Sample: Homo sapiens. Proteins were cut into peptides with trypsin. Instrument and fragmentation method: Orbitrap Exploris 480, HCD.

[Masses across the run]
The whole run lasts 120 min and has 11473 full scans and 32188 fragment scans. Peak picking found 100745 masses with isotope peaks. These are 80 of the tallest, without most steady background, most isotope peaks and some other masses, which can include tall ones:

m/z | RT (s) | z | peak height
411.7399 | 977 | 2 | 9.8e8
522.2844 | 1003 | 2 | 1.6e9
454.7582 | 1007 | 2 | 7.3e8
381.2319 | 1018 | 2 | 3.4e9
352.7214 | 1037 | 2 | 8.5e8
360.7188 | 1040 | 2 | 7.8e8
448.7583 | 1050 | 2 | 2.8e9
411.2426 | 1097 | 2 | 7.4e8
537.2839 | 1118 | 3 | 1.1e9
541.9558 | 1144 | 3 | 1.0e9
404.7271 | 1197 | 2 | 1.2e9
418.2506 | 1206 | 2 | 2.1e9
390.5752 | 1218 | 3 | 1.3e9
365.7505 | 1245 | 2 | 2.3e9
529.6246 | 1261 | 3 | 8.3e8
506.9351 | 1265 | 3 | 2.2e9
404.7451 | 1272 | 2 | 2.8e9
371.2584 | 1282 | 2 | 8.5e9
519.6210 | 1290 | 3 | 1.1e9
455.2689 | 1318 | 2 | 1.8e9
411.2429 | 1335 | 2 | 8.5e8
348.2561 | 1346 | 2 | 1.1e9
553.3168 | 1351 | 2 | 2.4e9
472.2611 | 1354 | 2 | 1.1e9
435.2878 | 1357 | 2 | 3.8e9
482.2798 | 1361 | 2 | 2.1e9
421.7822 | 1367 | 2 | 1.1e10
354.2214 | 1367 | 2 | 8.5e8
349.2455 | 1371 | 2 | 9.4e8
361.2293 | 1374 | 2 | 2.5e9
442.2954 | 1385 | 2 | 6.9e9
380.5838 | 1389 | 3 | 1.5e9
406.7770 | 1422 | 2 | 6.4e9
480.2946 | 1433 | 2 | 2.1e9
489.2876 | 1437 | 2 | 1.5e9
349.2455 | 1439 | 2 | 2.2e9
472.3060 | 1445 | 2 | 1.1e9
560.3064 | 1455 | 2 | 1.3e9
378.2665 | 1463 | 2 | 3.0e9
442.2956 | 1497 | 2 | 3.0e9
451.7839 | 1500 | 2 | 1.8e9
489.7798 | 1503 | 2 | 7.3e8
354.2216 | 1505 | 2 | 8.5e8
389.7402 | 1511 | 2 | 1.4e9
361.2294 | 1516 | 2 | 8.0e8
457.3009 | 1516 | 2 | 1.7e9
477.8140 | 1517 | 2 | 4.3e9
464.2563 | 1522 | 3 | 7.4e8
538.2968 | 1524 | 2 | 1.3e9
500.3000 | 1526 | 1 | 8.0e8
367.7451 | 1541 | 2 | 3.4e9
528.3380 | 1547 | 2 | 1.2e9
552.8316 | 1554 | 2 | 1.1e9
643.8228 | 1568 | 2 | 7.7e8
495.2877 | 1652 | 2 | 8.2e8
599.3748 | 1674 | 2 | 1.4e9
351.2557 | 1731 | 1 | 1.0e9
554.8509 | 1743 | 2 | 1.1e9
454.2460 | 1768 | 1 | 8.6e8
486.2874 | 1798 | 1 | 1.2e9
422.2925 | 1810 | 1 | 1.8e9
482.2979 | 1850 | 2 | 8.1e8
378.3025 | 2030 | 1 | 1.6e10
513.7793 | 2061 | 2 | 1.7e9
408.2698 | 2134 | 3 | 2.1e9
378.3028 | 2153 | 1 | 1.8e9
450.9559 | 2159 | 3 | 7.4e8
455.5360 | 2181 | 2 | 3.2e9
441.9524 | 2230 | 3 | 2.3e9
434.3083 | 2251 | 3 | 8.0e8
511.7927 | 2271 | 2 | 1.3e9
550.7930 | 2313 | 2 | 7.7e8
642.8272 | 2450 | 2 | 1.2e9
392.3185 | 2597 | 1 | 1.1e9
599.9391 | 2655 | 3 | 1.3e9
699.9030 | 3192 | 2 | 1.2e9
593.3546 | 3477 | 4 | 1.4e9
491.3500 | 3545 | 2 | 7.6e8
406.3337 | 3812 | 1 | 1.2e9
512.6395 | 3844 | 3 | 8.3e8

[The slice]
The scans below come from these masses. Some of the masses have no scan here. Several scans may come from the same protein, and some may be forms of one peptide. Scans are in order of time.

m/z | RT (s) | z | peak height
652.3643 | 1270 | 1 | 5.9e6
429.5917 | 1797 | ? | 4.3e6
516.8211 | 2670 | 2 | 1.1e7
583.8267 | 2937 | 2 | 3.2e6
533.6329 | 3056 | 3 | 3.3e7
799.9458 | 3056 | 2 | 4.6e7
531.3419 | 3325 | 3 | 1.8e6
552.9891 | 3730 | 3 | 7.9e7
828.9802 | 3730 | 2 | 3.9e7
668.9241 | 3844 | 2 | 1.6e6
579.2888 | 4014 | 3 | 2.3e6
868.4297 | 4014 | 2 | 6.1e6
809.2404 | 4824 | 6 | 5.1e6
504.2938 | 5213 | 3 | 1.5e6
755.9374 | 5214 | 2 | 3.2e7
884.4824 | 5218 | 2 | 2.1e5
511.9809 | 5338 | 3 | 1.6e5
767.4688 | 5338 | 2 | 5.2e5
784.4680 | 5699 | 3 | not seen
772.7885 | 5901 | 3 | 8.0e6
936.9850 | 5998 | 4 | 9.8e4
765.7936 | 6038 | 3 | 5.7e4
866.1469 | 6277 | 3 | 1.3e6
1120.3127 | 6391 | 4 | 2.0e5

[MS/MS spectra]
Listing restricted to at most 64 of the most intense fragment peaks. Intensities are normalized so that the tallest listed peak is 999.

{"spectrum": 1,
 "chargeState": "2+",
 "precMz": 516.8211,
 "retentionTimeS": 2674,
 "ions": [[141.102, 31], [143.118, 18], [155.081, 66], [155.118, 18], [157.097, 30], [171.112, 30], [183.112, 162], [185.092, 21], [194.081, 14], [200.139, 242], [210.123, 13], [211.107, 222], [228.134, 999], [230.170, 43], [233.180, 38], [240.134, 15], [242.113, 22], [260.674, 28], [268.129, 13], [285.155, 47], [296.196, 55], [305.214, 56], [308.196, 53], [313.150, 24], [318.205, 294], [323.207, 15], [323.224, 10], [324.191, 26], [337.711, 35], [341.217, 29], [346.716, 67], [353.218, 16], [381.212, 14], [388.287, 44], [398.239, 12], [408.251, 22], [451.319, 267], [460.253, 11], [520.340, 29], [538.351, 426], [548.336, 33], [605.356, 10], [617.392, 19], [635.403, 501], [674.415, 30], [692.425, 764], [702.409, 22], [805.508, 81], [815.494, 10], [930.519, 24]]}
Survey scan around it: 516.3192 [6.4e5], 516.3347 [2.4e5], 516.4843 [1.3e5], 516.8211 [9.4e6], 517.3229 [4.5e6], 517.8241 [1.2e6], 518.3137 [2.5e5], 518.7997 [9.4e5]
Labelled peaks: [(143.118, "int(IG-CO)"), (155.081, "int(GP)"), (157.097, "int(PS-CO)"), (171.112, "int(IG)"), (185.092, "int(PS)"), (200.139, "a2+"), (210.123, "b2-H2O+"), (211.107, "b2-NH3+"), (228.134, "b2+"), (242.113, "int(GPS)"), (285.155, "int(NIG)"), (305.214, "whole tag"), (323.207, "b3-H2O+"), (324.191, "b3-NH3+"), (337.711, "y4-H2O++"), (341.217, "b3+"), (346.716, "y4++"), (381.212, "b4-NH3+"), (398.239, "b4+"), (451.319, "y1+"), (520.340, "y2-H2O+"), (538.351, "y2+"), (617.392, "y3-H2O+"), (635.403, "y3+"), (674.415, "y4-H2O+"), (692.425, "y4+"), (805.508, "y5+")]
Best candidate: LNIGPSK[TMTpro] (0.99)
Protein: Collagen alpha-3(VI) chain (COL6A3, P12111)

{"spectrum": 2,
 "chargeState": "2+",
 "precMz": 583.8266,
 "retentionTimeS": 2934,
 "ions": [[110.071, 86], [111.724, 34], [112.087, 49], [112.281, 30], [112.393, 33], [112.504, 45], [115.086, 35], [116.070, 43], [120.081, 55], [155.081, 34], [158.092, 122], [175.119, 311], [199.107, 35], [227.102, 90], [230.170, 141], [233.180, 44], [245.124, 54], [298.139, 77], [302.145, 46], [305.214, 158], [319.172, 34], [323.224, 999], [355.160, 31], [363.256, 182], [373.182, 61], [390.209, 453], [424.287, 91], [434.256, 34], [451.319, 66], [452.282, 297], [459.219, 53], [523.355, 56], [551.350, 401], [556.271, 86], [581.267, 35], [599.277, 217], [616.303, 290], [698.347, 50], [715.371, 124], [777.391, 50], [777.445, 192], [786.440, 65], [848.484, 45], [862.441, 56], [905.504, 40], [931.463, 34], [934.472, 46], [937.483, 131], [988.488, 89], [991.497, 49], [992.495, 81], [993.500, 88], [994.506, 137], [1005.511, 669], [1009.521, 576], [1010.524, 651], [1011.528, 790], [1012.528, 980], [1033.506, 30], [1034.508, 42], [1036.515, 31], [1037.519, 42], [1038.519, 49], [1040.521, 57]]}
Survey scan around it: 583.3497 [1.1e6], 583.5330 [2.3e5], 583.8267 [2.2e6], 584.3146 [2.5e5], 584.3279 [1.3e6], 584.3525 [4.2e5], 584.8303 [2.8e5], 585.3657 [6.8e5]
Labelled peaks: [(112.087, "immonium R-NH3"), (120.081, "immonium F"), (158.092, "y1-NH3+"), (175.119, "y1+"), (245.124, "y2-NH3+"), (298.139, "int(PEA)"), (302.145, "y3-NH3+"), (305.214, "whole tag"), (319.172, "y3+"), (355.160, "int(PEAG)"), (373.182, "y4-NH3+"), (390.209, "y4+"), (424.287, "a1+"), (452.282, "b1+"), (523.355, "a2+"), (551.350, "b2+"), (599.277, "y6-NH3+"), (616.303, "y6+"), (698.347, "y7-NH3+"), (715.371, "y7+"), (777.445, "b4+"), (848.484, "b5+"), (905.504, "b6+")]
Best candidate: [TMTpro]-FVPEAGSR (0.99)
Protein: Collagen alpha-3(VI) chain (COL6A3, P12111)

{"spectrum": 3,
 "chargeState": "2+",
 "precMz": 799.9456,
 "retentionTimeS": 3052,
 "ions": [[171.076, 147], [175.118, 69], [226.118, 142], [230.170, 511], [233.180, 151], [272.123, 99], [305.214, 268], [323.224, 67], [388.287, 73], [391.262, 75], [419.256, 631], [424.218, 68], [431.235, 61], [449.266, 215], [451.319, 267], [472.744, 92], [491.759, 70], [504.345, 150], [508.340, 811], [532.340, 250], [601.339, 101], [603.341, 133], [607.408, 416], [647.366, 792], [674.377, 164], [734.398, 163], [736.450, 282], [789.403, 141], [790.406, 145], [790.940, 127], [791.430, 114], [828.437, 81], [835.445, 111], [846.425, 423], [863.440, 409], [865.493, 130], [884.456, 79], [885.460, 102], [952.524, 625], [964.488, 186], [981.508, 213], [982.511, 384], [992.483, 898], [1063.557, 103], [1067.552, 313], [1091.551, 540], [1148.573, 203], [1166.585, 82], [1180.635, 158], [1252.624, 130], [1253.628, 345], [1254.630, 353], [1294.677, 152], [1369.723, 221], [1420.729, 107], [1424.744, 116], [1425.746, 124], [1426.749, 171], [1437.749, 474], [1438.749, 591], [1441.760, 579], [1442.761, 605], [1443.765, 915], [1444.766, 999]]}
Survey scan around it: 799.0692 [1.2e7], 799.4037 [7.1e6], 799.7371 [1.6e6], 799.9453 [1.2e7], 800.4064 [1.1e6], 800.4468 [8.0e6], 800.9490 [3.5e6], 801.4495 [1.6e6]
Labelled peaks: [(305.214, "whole tag"), (391.262, "a1+"), (419.256, "b1+"), (451.319, "y1+"), (504.345, "a2+"), (508.340, "y2+"), (532.340, "b2+"), (607.408, "y3+"), (647.366, "b3+"), (734.398, "b4+"), (736.450, "y4+"), (790.940, "precursor-H2O++"), (791.430, "precursor-NH3++"), (835.445, "a5+"), (863.440, "b5+"), (865.493, "y5+"), (952.524, "y6+"), (964.488, "a6+"), (992.483, "b6+"), (1063.557, "a7+"), (1067.552, "y7+"), (1091.551, "b7+"), (1148.573, "b8+"), (1180.635, "y8+")]
Best candidate: [TMTpro]-NIDSEEVGK[TMTpro] (0.99)
Protein: Collagen alpha-3(VI) chain (COL6A3, P12111)

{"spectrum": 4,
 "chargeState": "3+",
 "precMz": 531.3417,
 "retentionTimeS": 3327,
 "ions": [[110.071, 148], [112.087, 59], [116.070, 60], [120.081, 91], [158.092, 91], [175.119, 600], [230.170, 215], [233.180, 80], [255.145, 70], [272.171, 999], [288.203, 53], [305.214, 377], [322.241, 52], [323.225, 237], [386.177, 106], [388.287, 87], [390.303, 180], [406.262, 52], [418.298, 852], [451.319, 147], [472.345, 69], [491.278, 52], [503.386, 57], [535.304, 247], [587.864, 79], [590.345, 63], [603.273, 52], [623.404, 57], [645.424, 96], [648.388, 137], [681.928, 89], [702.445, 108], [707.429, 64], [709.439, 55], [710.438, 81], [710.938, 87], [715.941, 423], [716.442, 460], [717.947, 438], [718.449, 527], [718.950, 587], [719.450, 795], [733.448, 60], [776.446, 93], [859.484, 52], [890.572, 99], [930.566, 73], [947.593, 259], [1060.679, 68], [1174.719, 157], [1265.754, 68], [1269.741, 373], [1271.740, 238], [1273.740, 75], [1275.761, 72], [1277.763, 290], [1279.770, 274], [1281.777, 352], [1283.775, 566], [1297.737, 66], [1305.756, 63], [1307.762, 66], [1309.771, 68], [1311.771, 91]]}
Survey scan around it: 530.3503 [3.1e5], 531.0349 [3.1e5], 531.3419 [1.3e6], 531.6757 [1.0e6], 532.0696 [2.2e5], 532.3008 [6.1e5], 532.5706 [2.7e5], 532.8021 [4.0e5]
Labelled peaks: [(112.087, "immonium R-NH3"), (158.092, "y1-NH3+"), (175.119, "y1+"), (305.214, "whole tag"), (390.303, "a1+"), (418.298, "b1+"), (587.864, "y8++"), (645.424, "b3+"), (702.445, "b4+"), (890.572, "y5+"), (930.566, "y6-NH3+"), (947.593, "y6+"), (1060.679, "y7+"), (1174.719, "y8+")]
Best candidate: [TMTpro]-LNIGPSK[TMTpro]VR (0.99)
Protein: Collagen alpha-3(VI) chain (COL6A3, P12111)

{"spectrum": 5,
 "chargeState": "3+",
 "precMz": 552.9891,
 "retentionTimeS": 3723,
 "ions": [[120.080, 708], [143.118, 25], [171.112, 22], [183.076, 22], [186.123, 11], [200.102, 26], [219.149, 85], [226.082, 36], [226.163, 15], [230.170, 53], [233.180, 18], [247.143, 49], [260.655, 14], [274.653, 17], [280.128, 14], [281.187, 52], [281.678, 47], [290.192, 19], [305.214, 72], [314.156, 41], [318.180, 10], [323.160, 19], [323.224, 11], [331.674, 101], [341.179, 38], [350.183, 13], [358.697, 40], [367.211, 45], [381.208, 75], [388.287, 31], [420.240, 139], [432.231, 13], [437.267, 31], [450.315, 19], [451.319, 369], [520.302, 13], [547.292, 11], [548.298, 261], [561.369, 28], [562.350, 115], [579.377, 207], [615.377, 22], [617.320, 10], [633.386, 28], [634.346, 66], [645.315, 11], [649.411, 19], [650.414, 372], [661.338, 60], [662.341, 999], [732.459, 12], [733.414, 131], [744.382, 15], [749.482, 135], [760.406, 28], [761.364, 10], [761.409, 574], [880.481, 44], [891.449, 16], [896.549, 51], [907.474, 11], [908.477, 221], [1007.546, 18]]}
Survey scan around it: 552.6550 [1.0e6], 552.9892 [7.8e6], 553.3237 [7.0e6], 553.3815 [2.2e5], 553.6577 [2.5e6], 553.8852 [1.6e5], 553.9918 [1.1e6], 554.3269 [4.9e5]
Labelled peaks: [(120.080, "immonium F"), (143.118, "int(VA-CO)"), (171.112, "int(VA)"), (200.102, "int(AQ)"), (219.149, "int(VF-CO)"), (226.163, "y1++"), (247.143, "int(VF)"), (281.678, "y2-NH3++"), (290.192, "y2++"), (305.214, "whole tag"), (318.180, "int(FVA)"), (420.240, "b1+"), (451.319, "y1+"), (520.302, "a2+"), (548.298, "b2+"), (561.369, "y2-H2O+"), (562.350, "y2-NH3+"), (579.377, "y2+"), (633.386, "y3-NH3+"), (634.346, "a3+"), (645.315, "b3-NH3+"), (650.414, "y3+"), (662.341, "b3+"), (732.459, "y4-NH3+"), (733.414, "a4+"), (744.382, "b4-NH3+"), (749.482, "y4+"), (761.409, "b4+"), (880.481, "a5+"), (891.449, "b5-NH3+"), (896.549, "y5+"), (908.477, "b5+"), (1007.546, "b6+")]
Best candidate: [TMTpro]-DQNVFVAQK[TMTpro] (0.99)
Protein: Collagen alpha-3(VI) chain (COL6A3, P12111)

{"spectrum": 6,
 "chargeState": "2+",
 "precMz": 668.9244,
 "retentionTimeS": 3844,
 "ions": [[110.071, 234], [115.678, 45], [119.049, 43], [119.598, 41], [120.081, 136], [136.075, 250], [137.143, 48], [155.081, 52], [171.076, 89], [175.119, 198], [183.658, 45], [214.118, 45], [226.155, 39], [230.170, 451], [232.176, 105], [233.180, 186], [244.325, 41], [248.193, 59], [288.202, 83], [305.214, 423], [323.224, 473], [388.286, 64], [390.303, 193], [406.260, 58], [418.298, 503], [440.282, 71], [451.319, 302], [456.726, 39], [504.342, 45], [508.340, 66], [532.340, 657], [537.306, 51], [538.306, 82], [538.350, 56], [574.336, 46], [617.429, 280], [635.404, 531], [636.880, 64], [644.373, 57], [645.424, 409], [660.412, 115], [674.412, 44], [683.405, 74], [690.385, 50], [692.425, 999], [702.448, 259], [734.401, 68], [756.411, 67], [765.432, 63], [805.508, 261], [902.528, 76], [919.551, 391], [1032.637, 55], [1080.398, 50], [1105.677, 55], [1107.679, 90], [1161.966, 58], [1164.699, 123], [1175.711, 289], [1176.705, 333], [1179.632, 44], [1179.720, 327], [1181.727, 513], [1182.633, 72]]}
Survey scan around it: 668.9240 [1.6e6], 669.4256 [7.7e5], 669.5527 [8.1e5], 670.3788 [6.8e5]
Against scan 1, the neutral mass is about 304.21 Da heavier. Shared peaks include scan 1's y1+, y2+, y3+, y4+ and y5+. Shifted by that mass: scan 1's b2+ to 532.340, b3+ to 645.424, b4+ to 702.448.
Labelled peaks: [(155.081, "int(GP)"), (305.214, "whole tag"), (390.303, "a1+"), (418.298, "b1+"), (451.319, "y1+"), (504.342, "a2+"), (532.340, "b2+"), (538.350, "y2+"), (617.429, "a3+"), (635.404, "y3+"), (645.424, "b3+"), (660.412, "precursor-NH3++"), (674.412, "y4-H2O+"), (692.425, "y4+"), (702.448, "b4+"), (805.508, "y5+"), (902.528, "y6-NH3+"), (919.551, "y6+")]
Best candidate: [TMTpro]-LNIGPSK[TMTpro] (0.99)
Protein: Collagen alpha-3(VI) chain (COL6A3, P12111)

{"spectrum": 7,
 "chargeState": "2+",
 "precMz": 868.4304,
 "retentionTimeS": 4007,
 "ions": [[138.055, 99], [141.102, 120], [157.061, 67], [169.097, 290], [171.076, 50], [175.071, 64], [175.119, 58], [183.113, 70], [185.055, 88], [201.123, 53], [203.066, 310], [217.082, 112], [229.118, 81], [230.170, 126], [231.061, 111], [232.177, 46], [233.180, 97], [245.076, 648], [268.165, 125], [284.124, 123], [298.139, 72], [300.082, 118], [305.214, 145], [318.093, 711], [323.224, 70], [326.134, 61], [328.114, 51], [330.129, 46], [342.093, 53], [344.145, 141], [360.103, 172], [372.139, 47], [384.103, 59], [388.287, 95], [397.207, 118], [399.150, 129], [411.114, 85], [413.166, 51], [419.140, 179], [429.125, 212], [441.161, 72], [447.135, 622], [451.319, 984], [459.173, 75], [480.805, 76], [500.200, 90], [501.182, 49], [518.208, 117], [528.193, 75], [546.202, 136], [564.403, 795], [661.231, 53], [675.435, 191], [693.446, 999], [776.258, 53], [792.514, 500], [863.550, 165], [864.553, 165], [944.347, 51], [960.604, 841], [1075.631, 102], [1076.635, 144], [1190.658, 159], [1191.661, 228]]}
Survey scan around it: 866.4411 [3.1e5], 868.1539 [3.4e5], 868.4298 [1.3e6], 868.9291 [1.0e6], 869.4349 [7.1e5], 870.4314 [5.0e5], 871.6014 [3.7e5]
Labelled peaks: [(141.102, "int(PA-CO)"), (169.097, "int(PA)"), (175.071, "a2+"), (185.055, "b2-H2O+"), (201.123, "int(EV-CO)"), (203.066, "b2+"), (217.082, "int(DE-CO)"), (229.118, "int(EV)"), (231.061, "int(DD)"), (245.076, "int(DE)"), (268.165, "int(PAV)"), (284.124, "int(DPA)"), (300.082, "b3-H2O+"), (305.214, "whole tag"), (318.093, "b3+"), (326.134, "int(DEV-H2O)"), (328.114, "int(DDP)"), (330.129, "int(VDD)"), (342.093, "int(DDE-H2O)"), (344.145, "int(DEV)"), (360.103, "int(DDE)"), (397.207, "int(PAVE)"), (399.150, "int(DDPA)"), (419.140, "a4+"), (429.125, "b4-H2O+"), (447.135, "b4+"), (451.319, "y1+"), (459.173, "int(DDEV)"), (480.805, "y6++"), (518.208, "a5+"), (528.193, "b5-H2O+"), (546.202, "b5+"), (564.403, "y2+"), (661.231, "b6+"), (675.435, "y3-H2O+"), (693.446, "y3+"), (776.258, "b7+"), (792.514, "y4+"), (863.550, "y5+"), (864.553, "y5+ 13C"), (944.347, "b9+"), (960.604, "y6+"), (1075.631, "y7+"), (1190.658, "y8+"), (1191.661, "y8+ 13C")]
Best candidate: SDDEVDDPAVELK[TMTpro] (0.99)
Protein: Collagen alpha-3(VI) chain (COL6A3, P12111)

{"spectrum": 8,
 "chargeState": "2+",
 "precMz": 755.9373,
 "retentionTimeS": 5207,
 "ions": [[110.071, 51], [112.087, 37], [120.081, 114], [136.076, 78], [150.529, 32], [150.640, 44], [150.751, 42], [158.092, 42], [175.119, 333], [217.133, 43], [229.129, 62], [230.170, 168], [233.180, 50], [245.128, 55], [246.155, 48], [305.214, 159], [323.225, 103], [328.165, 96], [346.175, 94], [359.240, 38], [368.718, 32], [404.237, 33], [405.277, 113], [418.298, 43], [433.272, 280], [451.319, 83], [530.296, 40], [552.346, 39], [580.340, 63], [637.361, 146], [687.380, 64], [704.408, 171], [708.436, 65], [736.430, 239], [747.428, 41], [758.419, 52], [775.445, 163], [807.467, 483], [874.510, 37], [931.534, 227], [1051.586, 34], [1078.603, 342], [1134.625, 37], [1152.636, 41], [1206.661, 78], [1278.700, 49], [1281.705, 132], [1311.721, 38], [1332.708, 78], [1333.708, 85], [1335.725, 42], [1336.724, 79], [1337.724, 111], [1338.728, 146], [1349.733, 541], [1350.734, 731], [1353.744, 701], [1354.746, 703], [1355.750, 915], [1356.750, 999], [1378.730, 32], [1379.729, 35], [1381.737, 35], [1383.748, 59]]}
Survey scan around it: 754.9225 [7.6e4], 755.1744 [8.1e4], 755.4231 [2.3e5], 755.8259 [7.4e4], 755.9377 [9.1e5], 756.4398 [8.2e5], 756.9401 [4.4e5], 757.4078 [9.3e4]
Labelled peaks: [(112.087, "immonium R-NH3"), (120.081, "immonium F"), (158.092, "y1-NH3+"), (175.119, "y1+"), (229.129, "y2-NH3+"), (246.155, "y2+"), (305.214, "whole tag"), (328.165, "int(PFT-H2O)"), (346.175, "int(PFT)"), (359.240, "y3+"), (405.277, "a1+"), (433.272, "b1+"), (530.296, "int(PFTIA)"), (552.346, "a2+"), (580.340, "b2+"), (637.361, "b3+"), (687.380, "y6-NH3+"), (704.408, "y6+"), (708.436, "a4+"), (736.430, "b4+"), (747.428, "precursor-NH3++"), (758.419, "y7-NH3+"), (775.445, "y7+"), (807.467, "b5+"), (874.510, "y8+"), (931.534, "y9+"), (1051.586, "b7+"), (1078.603, "y10+"), (1134.625, "b8-H2O+"), (1152.636, "b8+")]
Best candidate: [TMTpro]-QFGVAPFTIAR (0.99)
Protein: Collagen alpha-3(VI) chain (COL6A3, P12111)

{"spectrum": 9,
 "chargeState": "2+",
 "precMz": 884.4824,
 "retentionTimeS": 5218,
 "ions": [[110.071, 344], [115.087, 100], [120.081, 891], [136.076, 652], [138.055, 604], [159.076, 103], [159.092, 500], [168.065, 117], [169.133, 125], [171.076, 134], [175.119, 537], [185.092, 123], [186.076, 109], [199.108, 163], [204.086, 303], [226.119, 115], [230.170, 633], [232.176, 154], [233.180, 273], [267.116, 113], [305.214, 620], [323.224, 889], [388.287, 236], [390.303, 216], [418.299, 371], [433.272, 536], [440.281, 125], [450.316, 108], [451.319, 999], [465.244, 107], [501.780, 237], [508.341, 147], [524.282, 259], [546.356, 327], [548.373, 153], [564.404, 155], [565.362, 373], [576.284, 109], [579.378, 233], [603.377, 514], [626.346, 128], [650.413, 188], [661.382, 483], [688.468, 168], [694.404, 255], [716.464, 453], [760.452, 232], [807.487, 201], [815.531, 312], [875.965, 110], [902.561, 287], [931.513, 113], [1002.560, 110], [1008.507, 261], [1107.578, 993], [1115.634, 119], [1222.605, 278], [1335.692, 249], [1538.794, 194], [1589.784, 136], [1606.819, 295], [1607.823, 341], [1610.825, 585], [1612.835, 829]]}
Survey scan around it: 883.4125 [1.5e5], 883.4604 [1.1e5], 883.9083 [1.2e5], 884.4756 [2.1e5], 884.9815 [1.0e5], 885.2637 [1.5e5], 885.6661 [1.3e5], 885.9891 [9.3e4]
Labelled peaks: [(136.076, "immonium Y"), (175.119, "y1+"), (305.214, "whole tag"), (433.272, "b1+"), (524.282, "y4+"), (546.356, "b2+"), (661.382, "b3+"), (760.452, "b4+"), (875.965, "precursor-NH3++"), (931.513, "b6+"), (1002.560, "b7+"), (1008.507, "y9+"), (1107.578, "y10+"), (1115.634, "b8+"), (1222.605, "y11+"), (1335.692, "y12+")]
Best candidate: [TMTpro]-QIN[Deamidated]VGNALEYVSR (0.99)
Protein: Collagen alpha-3(VI) chain (COL6A3, P12111)

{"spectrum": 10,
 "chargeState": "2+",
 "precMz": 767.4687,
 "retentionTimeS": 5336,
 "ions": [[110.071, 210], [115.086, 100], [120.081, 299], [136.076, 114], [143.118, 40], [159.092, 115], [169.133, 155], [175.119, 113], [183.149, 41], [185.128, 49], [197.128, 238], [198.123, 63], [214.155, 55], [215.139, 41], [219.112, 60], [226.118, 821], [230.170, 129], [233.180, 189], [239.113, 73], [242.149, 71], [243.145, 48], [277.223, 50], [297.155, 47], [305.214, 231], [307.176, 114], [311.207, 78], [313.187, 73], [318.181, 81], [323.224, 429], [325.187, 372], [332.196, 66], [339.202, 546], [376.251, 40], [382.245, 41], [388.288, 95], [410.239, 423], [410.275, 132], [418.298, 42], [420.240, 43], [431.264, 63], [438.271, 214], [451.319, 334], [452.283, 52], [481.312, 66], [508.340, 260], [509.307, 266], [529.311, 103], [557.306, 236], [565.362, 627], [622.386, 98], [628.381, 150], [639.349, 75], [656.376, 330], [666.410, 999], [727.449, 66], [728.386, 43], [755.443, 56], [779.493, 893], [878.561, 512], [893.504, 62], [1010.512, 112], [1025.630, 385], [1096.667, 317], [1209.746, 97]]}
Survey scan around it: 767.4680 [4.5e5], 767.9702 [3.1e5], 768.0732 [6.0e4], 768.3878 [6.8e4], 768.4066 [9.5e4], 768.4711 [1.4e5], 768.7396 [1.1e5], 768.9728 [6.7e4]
Labelled peaks: [(120.081, "immonium F"), (169.133, "a2+"), (185.128, "int(IA)"), (197.128, "b2+"), (198.123, "int(PQ-CO)"), (214.155, "int(QI-CO)"), (215.139, "int(IT)"), (219.112, "int(AF)"), (226.118, "int(PQ)"), (242.149, "int(QI)"), (305.214, "whole tag"), (307.176, "b3-H2O+"), (313.187, "int(QIA)"), (318.181, "int(AFV)"), (325.187, "b3+"), (332.196, "int(IAF)"), (339.202, "int(PQI)"), (410.239, "int(PQIA)"), (410.275, "a4+"), (431.264, "int(IAFV)"), (438.271, "b4+"), (451.319, "y1+"), (481.312, "a5+"), (508.340, "y2+"), (509.307, "b5+"), (557.306, "int(PQIAF)"), (565.362, "y3+"), (628.381, "a6+"), (639.349, "b6-NH3+"), (656.376, "b6+"), (666.410, "y4+"), (727.449, "a7+"), (755.443, "b7+"), (779.493, "y5+"), (878.561, "y6+"), (1025.630, "y7+"), (1096.667, "y8+"), (1209.746, "y9+")]
Best candidate: VPQIAFVITGGK[TMTpro] (0.99)
Protein: Collagen alpha-3(VI) chain (COL6A3, P12111)

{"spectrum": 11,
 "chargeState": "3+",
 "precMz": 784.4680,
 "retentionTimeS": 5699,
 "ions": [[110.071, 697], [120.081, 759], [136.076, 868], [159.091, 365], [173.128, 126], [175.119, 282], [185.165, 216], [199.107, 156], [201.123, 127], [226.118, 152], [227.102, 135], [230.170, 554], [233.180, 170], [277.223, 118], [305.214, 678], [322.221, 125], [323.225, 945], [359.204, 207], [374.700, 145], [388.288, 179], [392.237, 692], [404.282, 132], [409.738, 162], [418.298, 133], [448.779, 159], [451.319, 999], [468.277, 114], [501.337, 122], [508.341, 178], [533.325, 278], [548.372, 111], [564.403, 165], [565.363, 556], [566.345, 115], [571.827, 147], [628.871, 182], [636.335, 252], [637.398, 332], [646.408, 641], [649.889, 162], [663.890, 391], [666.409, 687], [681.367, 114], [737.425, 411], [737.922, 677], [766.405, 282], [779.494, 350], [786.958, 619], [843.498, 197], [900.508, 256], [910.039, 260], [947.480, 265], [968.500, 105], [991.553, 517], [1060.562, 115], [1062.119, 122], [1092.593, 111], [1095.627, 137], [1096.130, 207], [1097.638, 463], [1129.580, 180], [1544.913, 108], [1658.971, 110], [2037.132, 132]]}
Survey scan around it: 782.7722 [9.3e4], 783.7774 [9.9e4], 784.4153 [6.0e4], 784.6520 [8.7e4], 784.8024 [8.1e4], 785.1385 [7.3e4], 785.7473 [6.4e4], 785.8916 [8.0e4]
Relative to scan 10, the neutral mass is about 817.46 Da heavier. The peaks in common include that scan's y1+, y2+, y3+, y4+ and y5+.
Labelled peaks: [(120.081, "immonium F"), (305.214, "whole tag"), (409.738, "b4++"), (418.298, "b1+"), (451.319, "y1+"), (508.341, "y2+"), (533.325, "b2+"), (565.363, "y3+"), (571.827, "b7++"), (663.890, "b9++"), (666.409, "y4+"), (737.425, "b10++"), (737.922, "b10++ 13C"), (779.494, "y5+"), (786.958, "b11++"), (843.498, "b12++"), (900.508, "b5-NH3+"), (910.039, "y14++")]
Best candidate: [TMTpro]-LDQ[Deamidated]RVPQIAFVITGGK[TMTpro] (0.99)
Protein: Collagen alpha-3(VI) chain (COL6A3, P12111)

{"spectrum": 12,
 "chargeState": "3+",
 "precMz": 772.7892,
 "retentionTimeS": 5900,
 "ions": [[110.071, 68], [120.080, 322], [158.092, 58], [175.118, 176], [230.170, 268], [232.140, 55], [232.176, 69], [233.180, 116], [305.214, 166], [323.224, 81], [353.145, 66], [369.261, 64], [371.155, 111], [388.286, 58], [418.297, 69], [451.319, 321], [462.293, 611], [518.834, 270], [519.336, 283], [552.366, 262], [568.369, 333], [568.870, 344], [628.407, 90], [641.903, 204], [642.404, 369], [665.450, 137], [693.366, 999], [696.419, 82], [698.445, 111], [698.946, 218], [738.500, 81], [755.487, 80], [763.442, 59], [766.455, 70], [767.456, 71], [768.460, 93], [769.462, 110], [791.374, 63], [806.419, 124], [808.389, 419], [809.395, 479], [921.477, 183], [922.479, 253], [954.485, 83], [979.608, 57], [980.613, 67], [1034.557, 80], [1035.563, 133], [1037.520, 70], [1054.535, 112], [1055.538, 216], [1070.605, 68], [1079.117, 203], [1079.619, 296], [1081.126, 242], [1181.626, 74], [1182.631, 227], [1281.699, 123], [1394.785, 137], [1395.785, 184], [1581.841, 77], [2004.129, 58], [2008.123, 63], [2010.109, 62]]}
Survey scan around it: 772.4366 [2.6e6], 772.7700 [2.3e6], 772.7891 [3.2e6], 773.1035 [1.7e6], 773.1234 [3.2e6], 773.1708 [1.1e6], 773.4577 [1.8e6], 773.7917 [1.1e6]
Labelled peaks: [(120.080, "immonium F"), (158.092, "y1-NH3+"), (175.118, "y1+"), (305.214, "whole tag"), (369.261, "b1++"), (462.293, "b3++"), (518.834, "b4++"), (519.336, "b4++ 13C"), (568.369, "b5++"), (568.870, "b5++ 13C"), (641.903, "b6++"), (693.366, "y6+"), (698.445, "b7++"), (791.374, "y7-NH3+"), (808.389, "y7+"), (921.477, "y8+"), (1034.557, "y9+"), (1181.626, "y10+")]
Best candidate: [TMTpro]-K[TMTpro]ADIVFLLDGSINFR (0.99)
Protein: Collagen alpha-3(VI) chain (COL6A3, P12111)

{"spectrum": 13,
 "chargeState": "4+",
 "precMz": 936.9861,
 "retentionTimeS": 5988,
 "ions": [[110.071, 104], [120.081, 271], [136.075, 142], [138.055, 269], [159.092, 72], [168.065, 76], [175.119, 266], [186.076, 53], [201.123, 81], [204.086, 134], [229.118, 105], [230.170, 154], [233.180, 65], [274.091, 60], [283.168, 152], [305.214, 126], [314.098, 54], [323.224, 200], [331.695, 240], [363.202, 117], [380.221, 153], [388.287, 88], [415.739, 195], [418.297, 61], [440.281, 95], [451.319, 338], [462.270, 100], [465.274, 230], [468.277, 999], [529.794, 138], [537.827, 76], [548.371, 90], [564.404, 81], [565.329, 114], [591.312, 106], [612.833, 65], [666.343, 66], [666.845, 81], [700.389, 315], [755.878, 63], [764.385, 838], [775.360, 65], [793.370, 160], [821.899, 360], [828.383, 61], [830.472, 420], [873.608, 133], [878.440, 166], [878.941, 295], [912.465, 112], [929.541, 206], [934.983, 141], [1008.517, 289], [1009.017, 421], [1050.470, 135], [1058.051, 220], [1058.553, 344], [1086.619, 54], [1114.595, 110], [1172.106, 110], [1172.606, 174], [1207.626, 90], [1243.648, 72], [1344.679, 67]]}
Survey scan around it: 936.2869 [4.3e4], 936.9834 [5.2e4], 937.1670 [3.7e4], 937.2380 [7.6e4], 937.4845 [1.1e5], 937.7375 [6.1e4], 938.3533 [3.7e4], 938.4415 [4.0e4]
Labelled peaks: [(110.071, "immonium H"), (120.081, "immonium F"), (136.075, "immonium Y"), (175.119, "y1+"), (201.123, "int(VE-CO)"), (229.118, "int(VE)"), (305.214, "whole tag"), (363.202, "int(PPPA)"), (440.281, "a1+"), (462.270, "int(PPPAV)"), (468.277, "b1+"), (565.329, "b2+"), (591.312, "int(PPPAVE)"), (612.833, "y11++"), (700.389, "y6+"), (755.878, "y14-NH3++"), (764.385, "y14++"), (821.899, "y15++"), (830.472, "b5+"), (878.440, "y16++"), (878.941, "y16++ 13C"), (912.465, "y8+"), (929.541, "b6+"), (934.983, "y17++"), (1008.517, "y18++"), (1009.017, "y18++ 13C"), (1058.051, "y19++"), (1058.553, "y19++ 13C"), (1114.595, "y20++"), (1172.106, "y21++"), (1172.606, "y21++ 13C"), (1207.626, "y22++")]
Best candidate: [TMTpro]-YPPPAVESDAADIVFLIDSSEGVRPDGFAHIR (0.99)
Protein: Collagen alpha-3(VI) chain (COL6A3, P12111)

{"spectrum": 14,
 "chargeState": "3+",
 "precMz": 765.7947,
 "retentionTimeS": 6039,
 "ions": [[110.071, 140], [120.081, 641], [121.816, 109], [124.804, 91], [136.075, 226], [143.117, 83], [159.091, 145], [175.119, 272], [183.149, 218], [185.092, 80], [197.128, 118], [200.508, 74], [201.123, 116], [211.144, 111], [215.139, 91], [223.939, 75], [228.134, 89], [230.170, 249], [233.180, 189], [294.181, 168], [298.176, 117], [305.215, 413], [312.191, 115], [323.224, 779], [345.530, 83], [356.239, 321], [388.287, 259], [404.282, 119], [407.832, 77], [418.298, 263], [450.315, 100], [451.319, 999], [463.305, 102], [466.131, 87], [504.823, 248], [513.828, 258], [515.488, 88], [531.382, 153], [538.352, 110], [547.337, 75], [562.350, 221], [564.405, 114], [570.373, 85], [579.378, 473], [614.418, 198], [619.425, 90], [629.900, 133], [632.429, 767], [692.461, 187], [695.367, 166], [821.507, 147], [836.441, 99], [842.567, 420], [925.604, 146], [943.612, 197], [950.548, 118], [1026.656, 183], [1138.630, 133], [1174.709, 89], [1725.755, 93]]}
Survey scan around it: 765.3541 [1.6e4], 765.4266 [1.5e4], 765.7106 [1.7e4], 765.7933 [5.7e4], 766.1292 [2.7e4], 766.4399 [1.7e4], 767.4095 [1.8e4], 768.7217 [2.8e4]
Labelled peaks: [(294.181, "int(LTP-H2O)"), (305.215, "whole tag"), (312.191, "int(LTP)"), (418.298, "b1+"), (451.319, "y1+"), (531.382, "b2+"), (562.350, "y2-NH3+"), (579.378, "y2+"), (614.418, "b3-H2O+"), (632.429, "b3+"), (692.461, "y3+"), (821.507, "y4+"), (842.567, "b5+"), (925.604, "b6-H2O+"), (943.612, "b6+"), (950.548, "y5+"), (1026.656, "b7-H2O+"), (1138.630, "y7+")]
Best candidate: [TMTpro]-LLTPITTLTSEQ[Deamidated]IQK[TMTpro] (0.99)
Protein: Collagen alpha-3(VI) chain (COL6A3, P12111)

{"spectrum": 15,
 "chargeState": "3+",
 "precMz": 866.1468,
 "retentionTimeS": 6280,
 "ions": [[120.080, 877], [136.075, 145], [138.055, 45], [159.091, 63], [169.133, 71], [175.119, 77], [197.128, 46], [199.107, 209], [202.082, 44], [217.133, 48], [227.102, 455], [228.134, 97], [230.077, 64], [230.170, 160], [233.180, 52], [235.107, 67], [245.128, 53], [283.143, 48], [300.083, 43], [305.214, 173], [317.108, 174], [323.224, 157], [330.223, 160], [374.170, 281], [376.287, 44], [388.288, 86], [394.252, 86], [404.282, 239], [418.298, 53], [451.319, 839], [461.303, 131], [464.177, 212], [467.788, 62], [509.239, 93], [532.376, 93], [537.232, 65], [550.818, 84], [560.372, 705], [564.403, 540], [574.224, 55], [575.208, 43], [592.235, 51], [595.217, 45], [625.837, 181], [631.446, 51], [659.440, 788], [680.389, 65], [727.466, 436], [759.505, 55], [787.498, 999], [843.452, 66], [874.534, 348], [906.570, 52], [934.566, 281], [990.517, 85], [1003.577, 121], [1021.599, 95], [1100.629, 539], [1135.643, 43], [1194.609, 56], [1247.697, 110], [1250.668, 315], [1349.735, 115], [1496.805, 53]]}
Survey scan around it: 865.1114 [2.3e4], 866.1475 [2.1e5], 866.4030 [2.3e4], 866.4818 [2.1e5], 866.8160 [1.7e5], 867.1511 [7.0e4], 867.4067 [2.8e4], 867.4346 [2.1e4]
Labelled peaks: [(120.080, "immonium F"), (136.075, "immonium Y"), (199.107, "int(PE-CO)"), (202.082, "int(SN)"), (217.133, "int(FP-CO)"), (227.102, "int(PE)"), (228.134, "int(VQ)"), (230.077, "int(ND)"), (235.107, "int(FS)"), (245.128, "int(FP)"), (305.214, "whole tag"), (317.108, "int(SND)"), (374.170, "int(FPE)"), (376.287, "a1+"), (404.282, "b1+"), (451.319, "y1+"), (461.303, "b2+"), (464.177, "int(FSND)"), (532.376, "a3+"), (537.232, "int(PEFY)"), (550.818, "y6++"), (560.372, "b3+"), (564.403, "y2+"), (631.446, "a4+"), (659.440, "b4+"), (727.466, "y3+"), (759.505, "a5+"), (787.498, "b5+"), (874.534, "y4+"), (906.570, "a6+"), (934.566, "b6+"), (1003.577, "y5+"), (1021.599, "b7+"), (1100.629, "y6+"), (1135.643, "b8+"), (1247.697, "y7+"), (1250.668, "b9+"), (1349.735, "b10+"), (1496.805, "b11+")]
Best candidate: [TMTpro]-VGVVQFSNDVFPEFYLK[TMTpro] (0.99)
Protein: Collagen alpha-3(VI) chain (COL6A3, P12111)

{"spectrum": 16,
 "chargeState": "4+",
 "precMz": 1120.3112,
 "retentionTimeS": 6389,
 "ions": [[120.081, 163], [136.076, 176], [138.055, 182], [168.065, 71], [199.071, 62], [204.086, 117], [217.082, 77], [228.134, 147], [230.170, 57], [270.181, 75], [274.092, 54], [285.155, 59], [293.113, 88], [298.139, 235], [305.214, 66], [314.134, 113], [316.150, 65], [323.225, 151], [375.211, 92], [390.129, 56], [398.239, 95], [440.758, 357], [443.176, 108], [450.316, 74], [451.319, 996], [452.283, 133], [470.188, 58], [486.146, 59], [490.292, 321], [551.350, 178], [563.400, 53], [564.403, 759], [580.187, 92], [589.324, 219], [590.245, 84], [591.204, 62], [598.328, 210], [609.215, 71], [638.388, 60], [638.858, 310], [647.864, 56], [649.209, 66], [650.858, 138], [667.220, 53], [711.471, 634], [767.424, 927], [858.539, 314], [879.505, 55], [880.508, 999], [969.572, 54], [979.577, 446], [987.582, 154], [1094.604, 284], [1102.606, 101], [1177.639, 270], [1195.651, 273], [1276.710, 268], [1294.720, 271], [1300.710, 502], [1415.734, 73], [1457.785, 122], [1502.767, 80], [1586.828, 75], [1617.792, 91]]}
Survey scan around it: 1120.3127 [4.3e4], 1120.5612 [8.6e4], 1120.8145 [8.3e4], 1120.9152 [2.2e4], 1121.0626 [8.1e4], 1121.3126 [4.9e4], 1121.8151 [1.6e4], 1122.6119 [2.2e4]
Labelled peaks: [(120.081, "immonium F"), (136.076, "immonium Y"), (199.071, "int(SE-H2O)"), (217.082, "int(SE)"), (228.134, "int(QV)"), (270.181, "int(VGL)"), (285.155, "int(QVG)"), (293.113, "int(YE)"), (298.139, "int(VSE-H2O)"), (305.214, "whole tag"), (314.134, "int(DPT)"), (316.150, "int(VSE)"), (398.239, "int(IQVG)"), (443.176, "int(PTDE)"), (451.319, "y1+"), (452.283, "b1+"), (551.350, "b2+"), (564.403, "y2+"), (590.245, "int(PTDEF)"), (638.388, "b3+"), (650.858, "y8++"), (711.471, "y3+"), (767.424, "b4+"), (858.539, "y4+"), (880.508, "b5+"), (969.572, "y5-H2O+"), (979.577, "b6+"), (987.582, "y5+"), (1094.604, "b7+"), (1102.606, "y6+"), (1177.639, "b8-H2O+"), (1195.651, "b8+"), (1276.710, "b9-H2O+"), (1294.720, "b9+"), (1300.710, "y8+"), (1415.734, "y9+"), (1457.785, "b10+"), (1502.767, "y10+"), (1586.828, "b11+"), (1617.792, "y11+")]
Best candidate: [TMTpro]-FVSEIVDTVYEDGDSIQVGLVQYN[Deamidated]SDPTDEFFLK[TMTpro] (0.80)
Protein: Collagen alpha-3(VI) chain (COL6A3, P12111), if the peptide is right

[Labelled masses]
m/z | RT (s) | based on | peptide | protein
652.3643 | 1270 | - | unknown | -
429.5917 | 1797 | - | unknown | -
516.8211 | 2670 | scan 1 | LNIGPSK[TMTpro] | COL6A3
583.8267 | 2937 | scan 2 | [TMTpro]-FVPEAGSR | COL6A3
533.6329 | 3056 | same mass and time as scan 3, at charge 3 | [TMTpro]-NIDSEEVGK[TMTpro] | COL6A3
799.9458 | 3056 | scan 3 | [TMTpro]-NIDSEEVGK[TMTpro] | COL6A3
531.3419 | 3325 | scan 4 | [TMTpro]-LNIGPSK[TMTpro]VR | COL6A3
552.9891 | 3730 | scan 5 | [TMTpro]-DQNVFVAQK[TMTpro] | COL6A3
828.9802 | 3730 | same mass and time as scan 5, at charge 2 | [TMTpro]-DQNVFVAQK[TMTpro] | COL6A3
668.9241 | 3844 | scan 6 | [TMTpro]-LNIGPSK[TMTpro] | COL6A3
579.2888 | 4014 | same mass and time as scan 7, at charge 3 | SDDEVDDPAVELK[TMTpro] | COL6A3
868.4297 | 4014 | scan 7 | SDDEVDDPAVELK[TMTpro] | COL6A3
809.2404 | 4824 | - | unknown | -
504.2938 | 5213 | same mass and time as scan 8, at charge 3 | [TMTpro]-QFGVAPFTIAR | COL6A3
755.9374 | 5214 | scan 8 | [TMTpro]-QFGVAPFTIAR | COL6A3
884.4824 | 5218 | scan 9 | [TMTpro]-QIN[Deamidated]VGNALEYVSR | COL6A3
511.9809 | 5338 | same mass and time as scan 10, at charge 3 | VPQIAFVITGGK[TMTpro] | COL6A3
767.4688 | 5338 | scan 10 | VPQIAFVITGGK[TMTpro] | COL6A3
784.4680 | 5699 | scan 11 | [TMTpro]-LDQ[Deamidated]RVPQIAFVITGGK[TMTpro] | COL6A3
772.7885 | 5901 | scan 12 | [TMTpro]-K[TMTpro]ADIVFLLDGSINFR | COL6A3
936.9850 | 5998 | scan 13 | [TMTpro]-YPPPAVESDAADIVFLIDSSEGVRPDGFAHIR | COL6A3
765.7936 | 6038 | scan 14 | [TMTpro]-LLTPITTLTSEQ[Deamidated]IQK[TMTpro] | COL6A3
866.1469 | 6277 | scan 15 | [TMTpro]-VGVVQFSNDVFPEFYLK[TMTpro] | COL6A3
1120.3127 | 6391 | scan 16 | [TMTpro]-FVSEIVDTVYEDGDSIQVGLVQYN[Deamidated]SDPTDEFFLK[TMTpro] (uncertain) | COL6A3, if the peptide is right

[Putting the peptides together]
- Scans 1, 2, 3, 4, 5, 6, 7, 8, 9, 10, 11, 12, 13, 14 and 15: 14 peptides of Collagen alpha-3(VI) chain (COL6A3, P12111). These scans cover residues 1309-1321, 1348-1371, 1404-1418, 1425-1456, 1466-1491, 1637-1651, 1731-1754, 1780-1788 and 1848-1856 of its 3177 residues. Scan 16 may belong here too.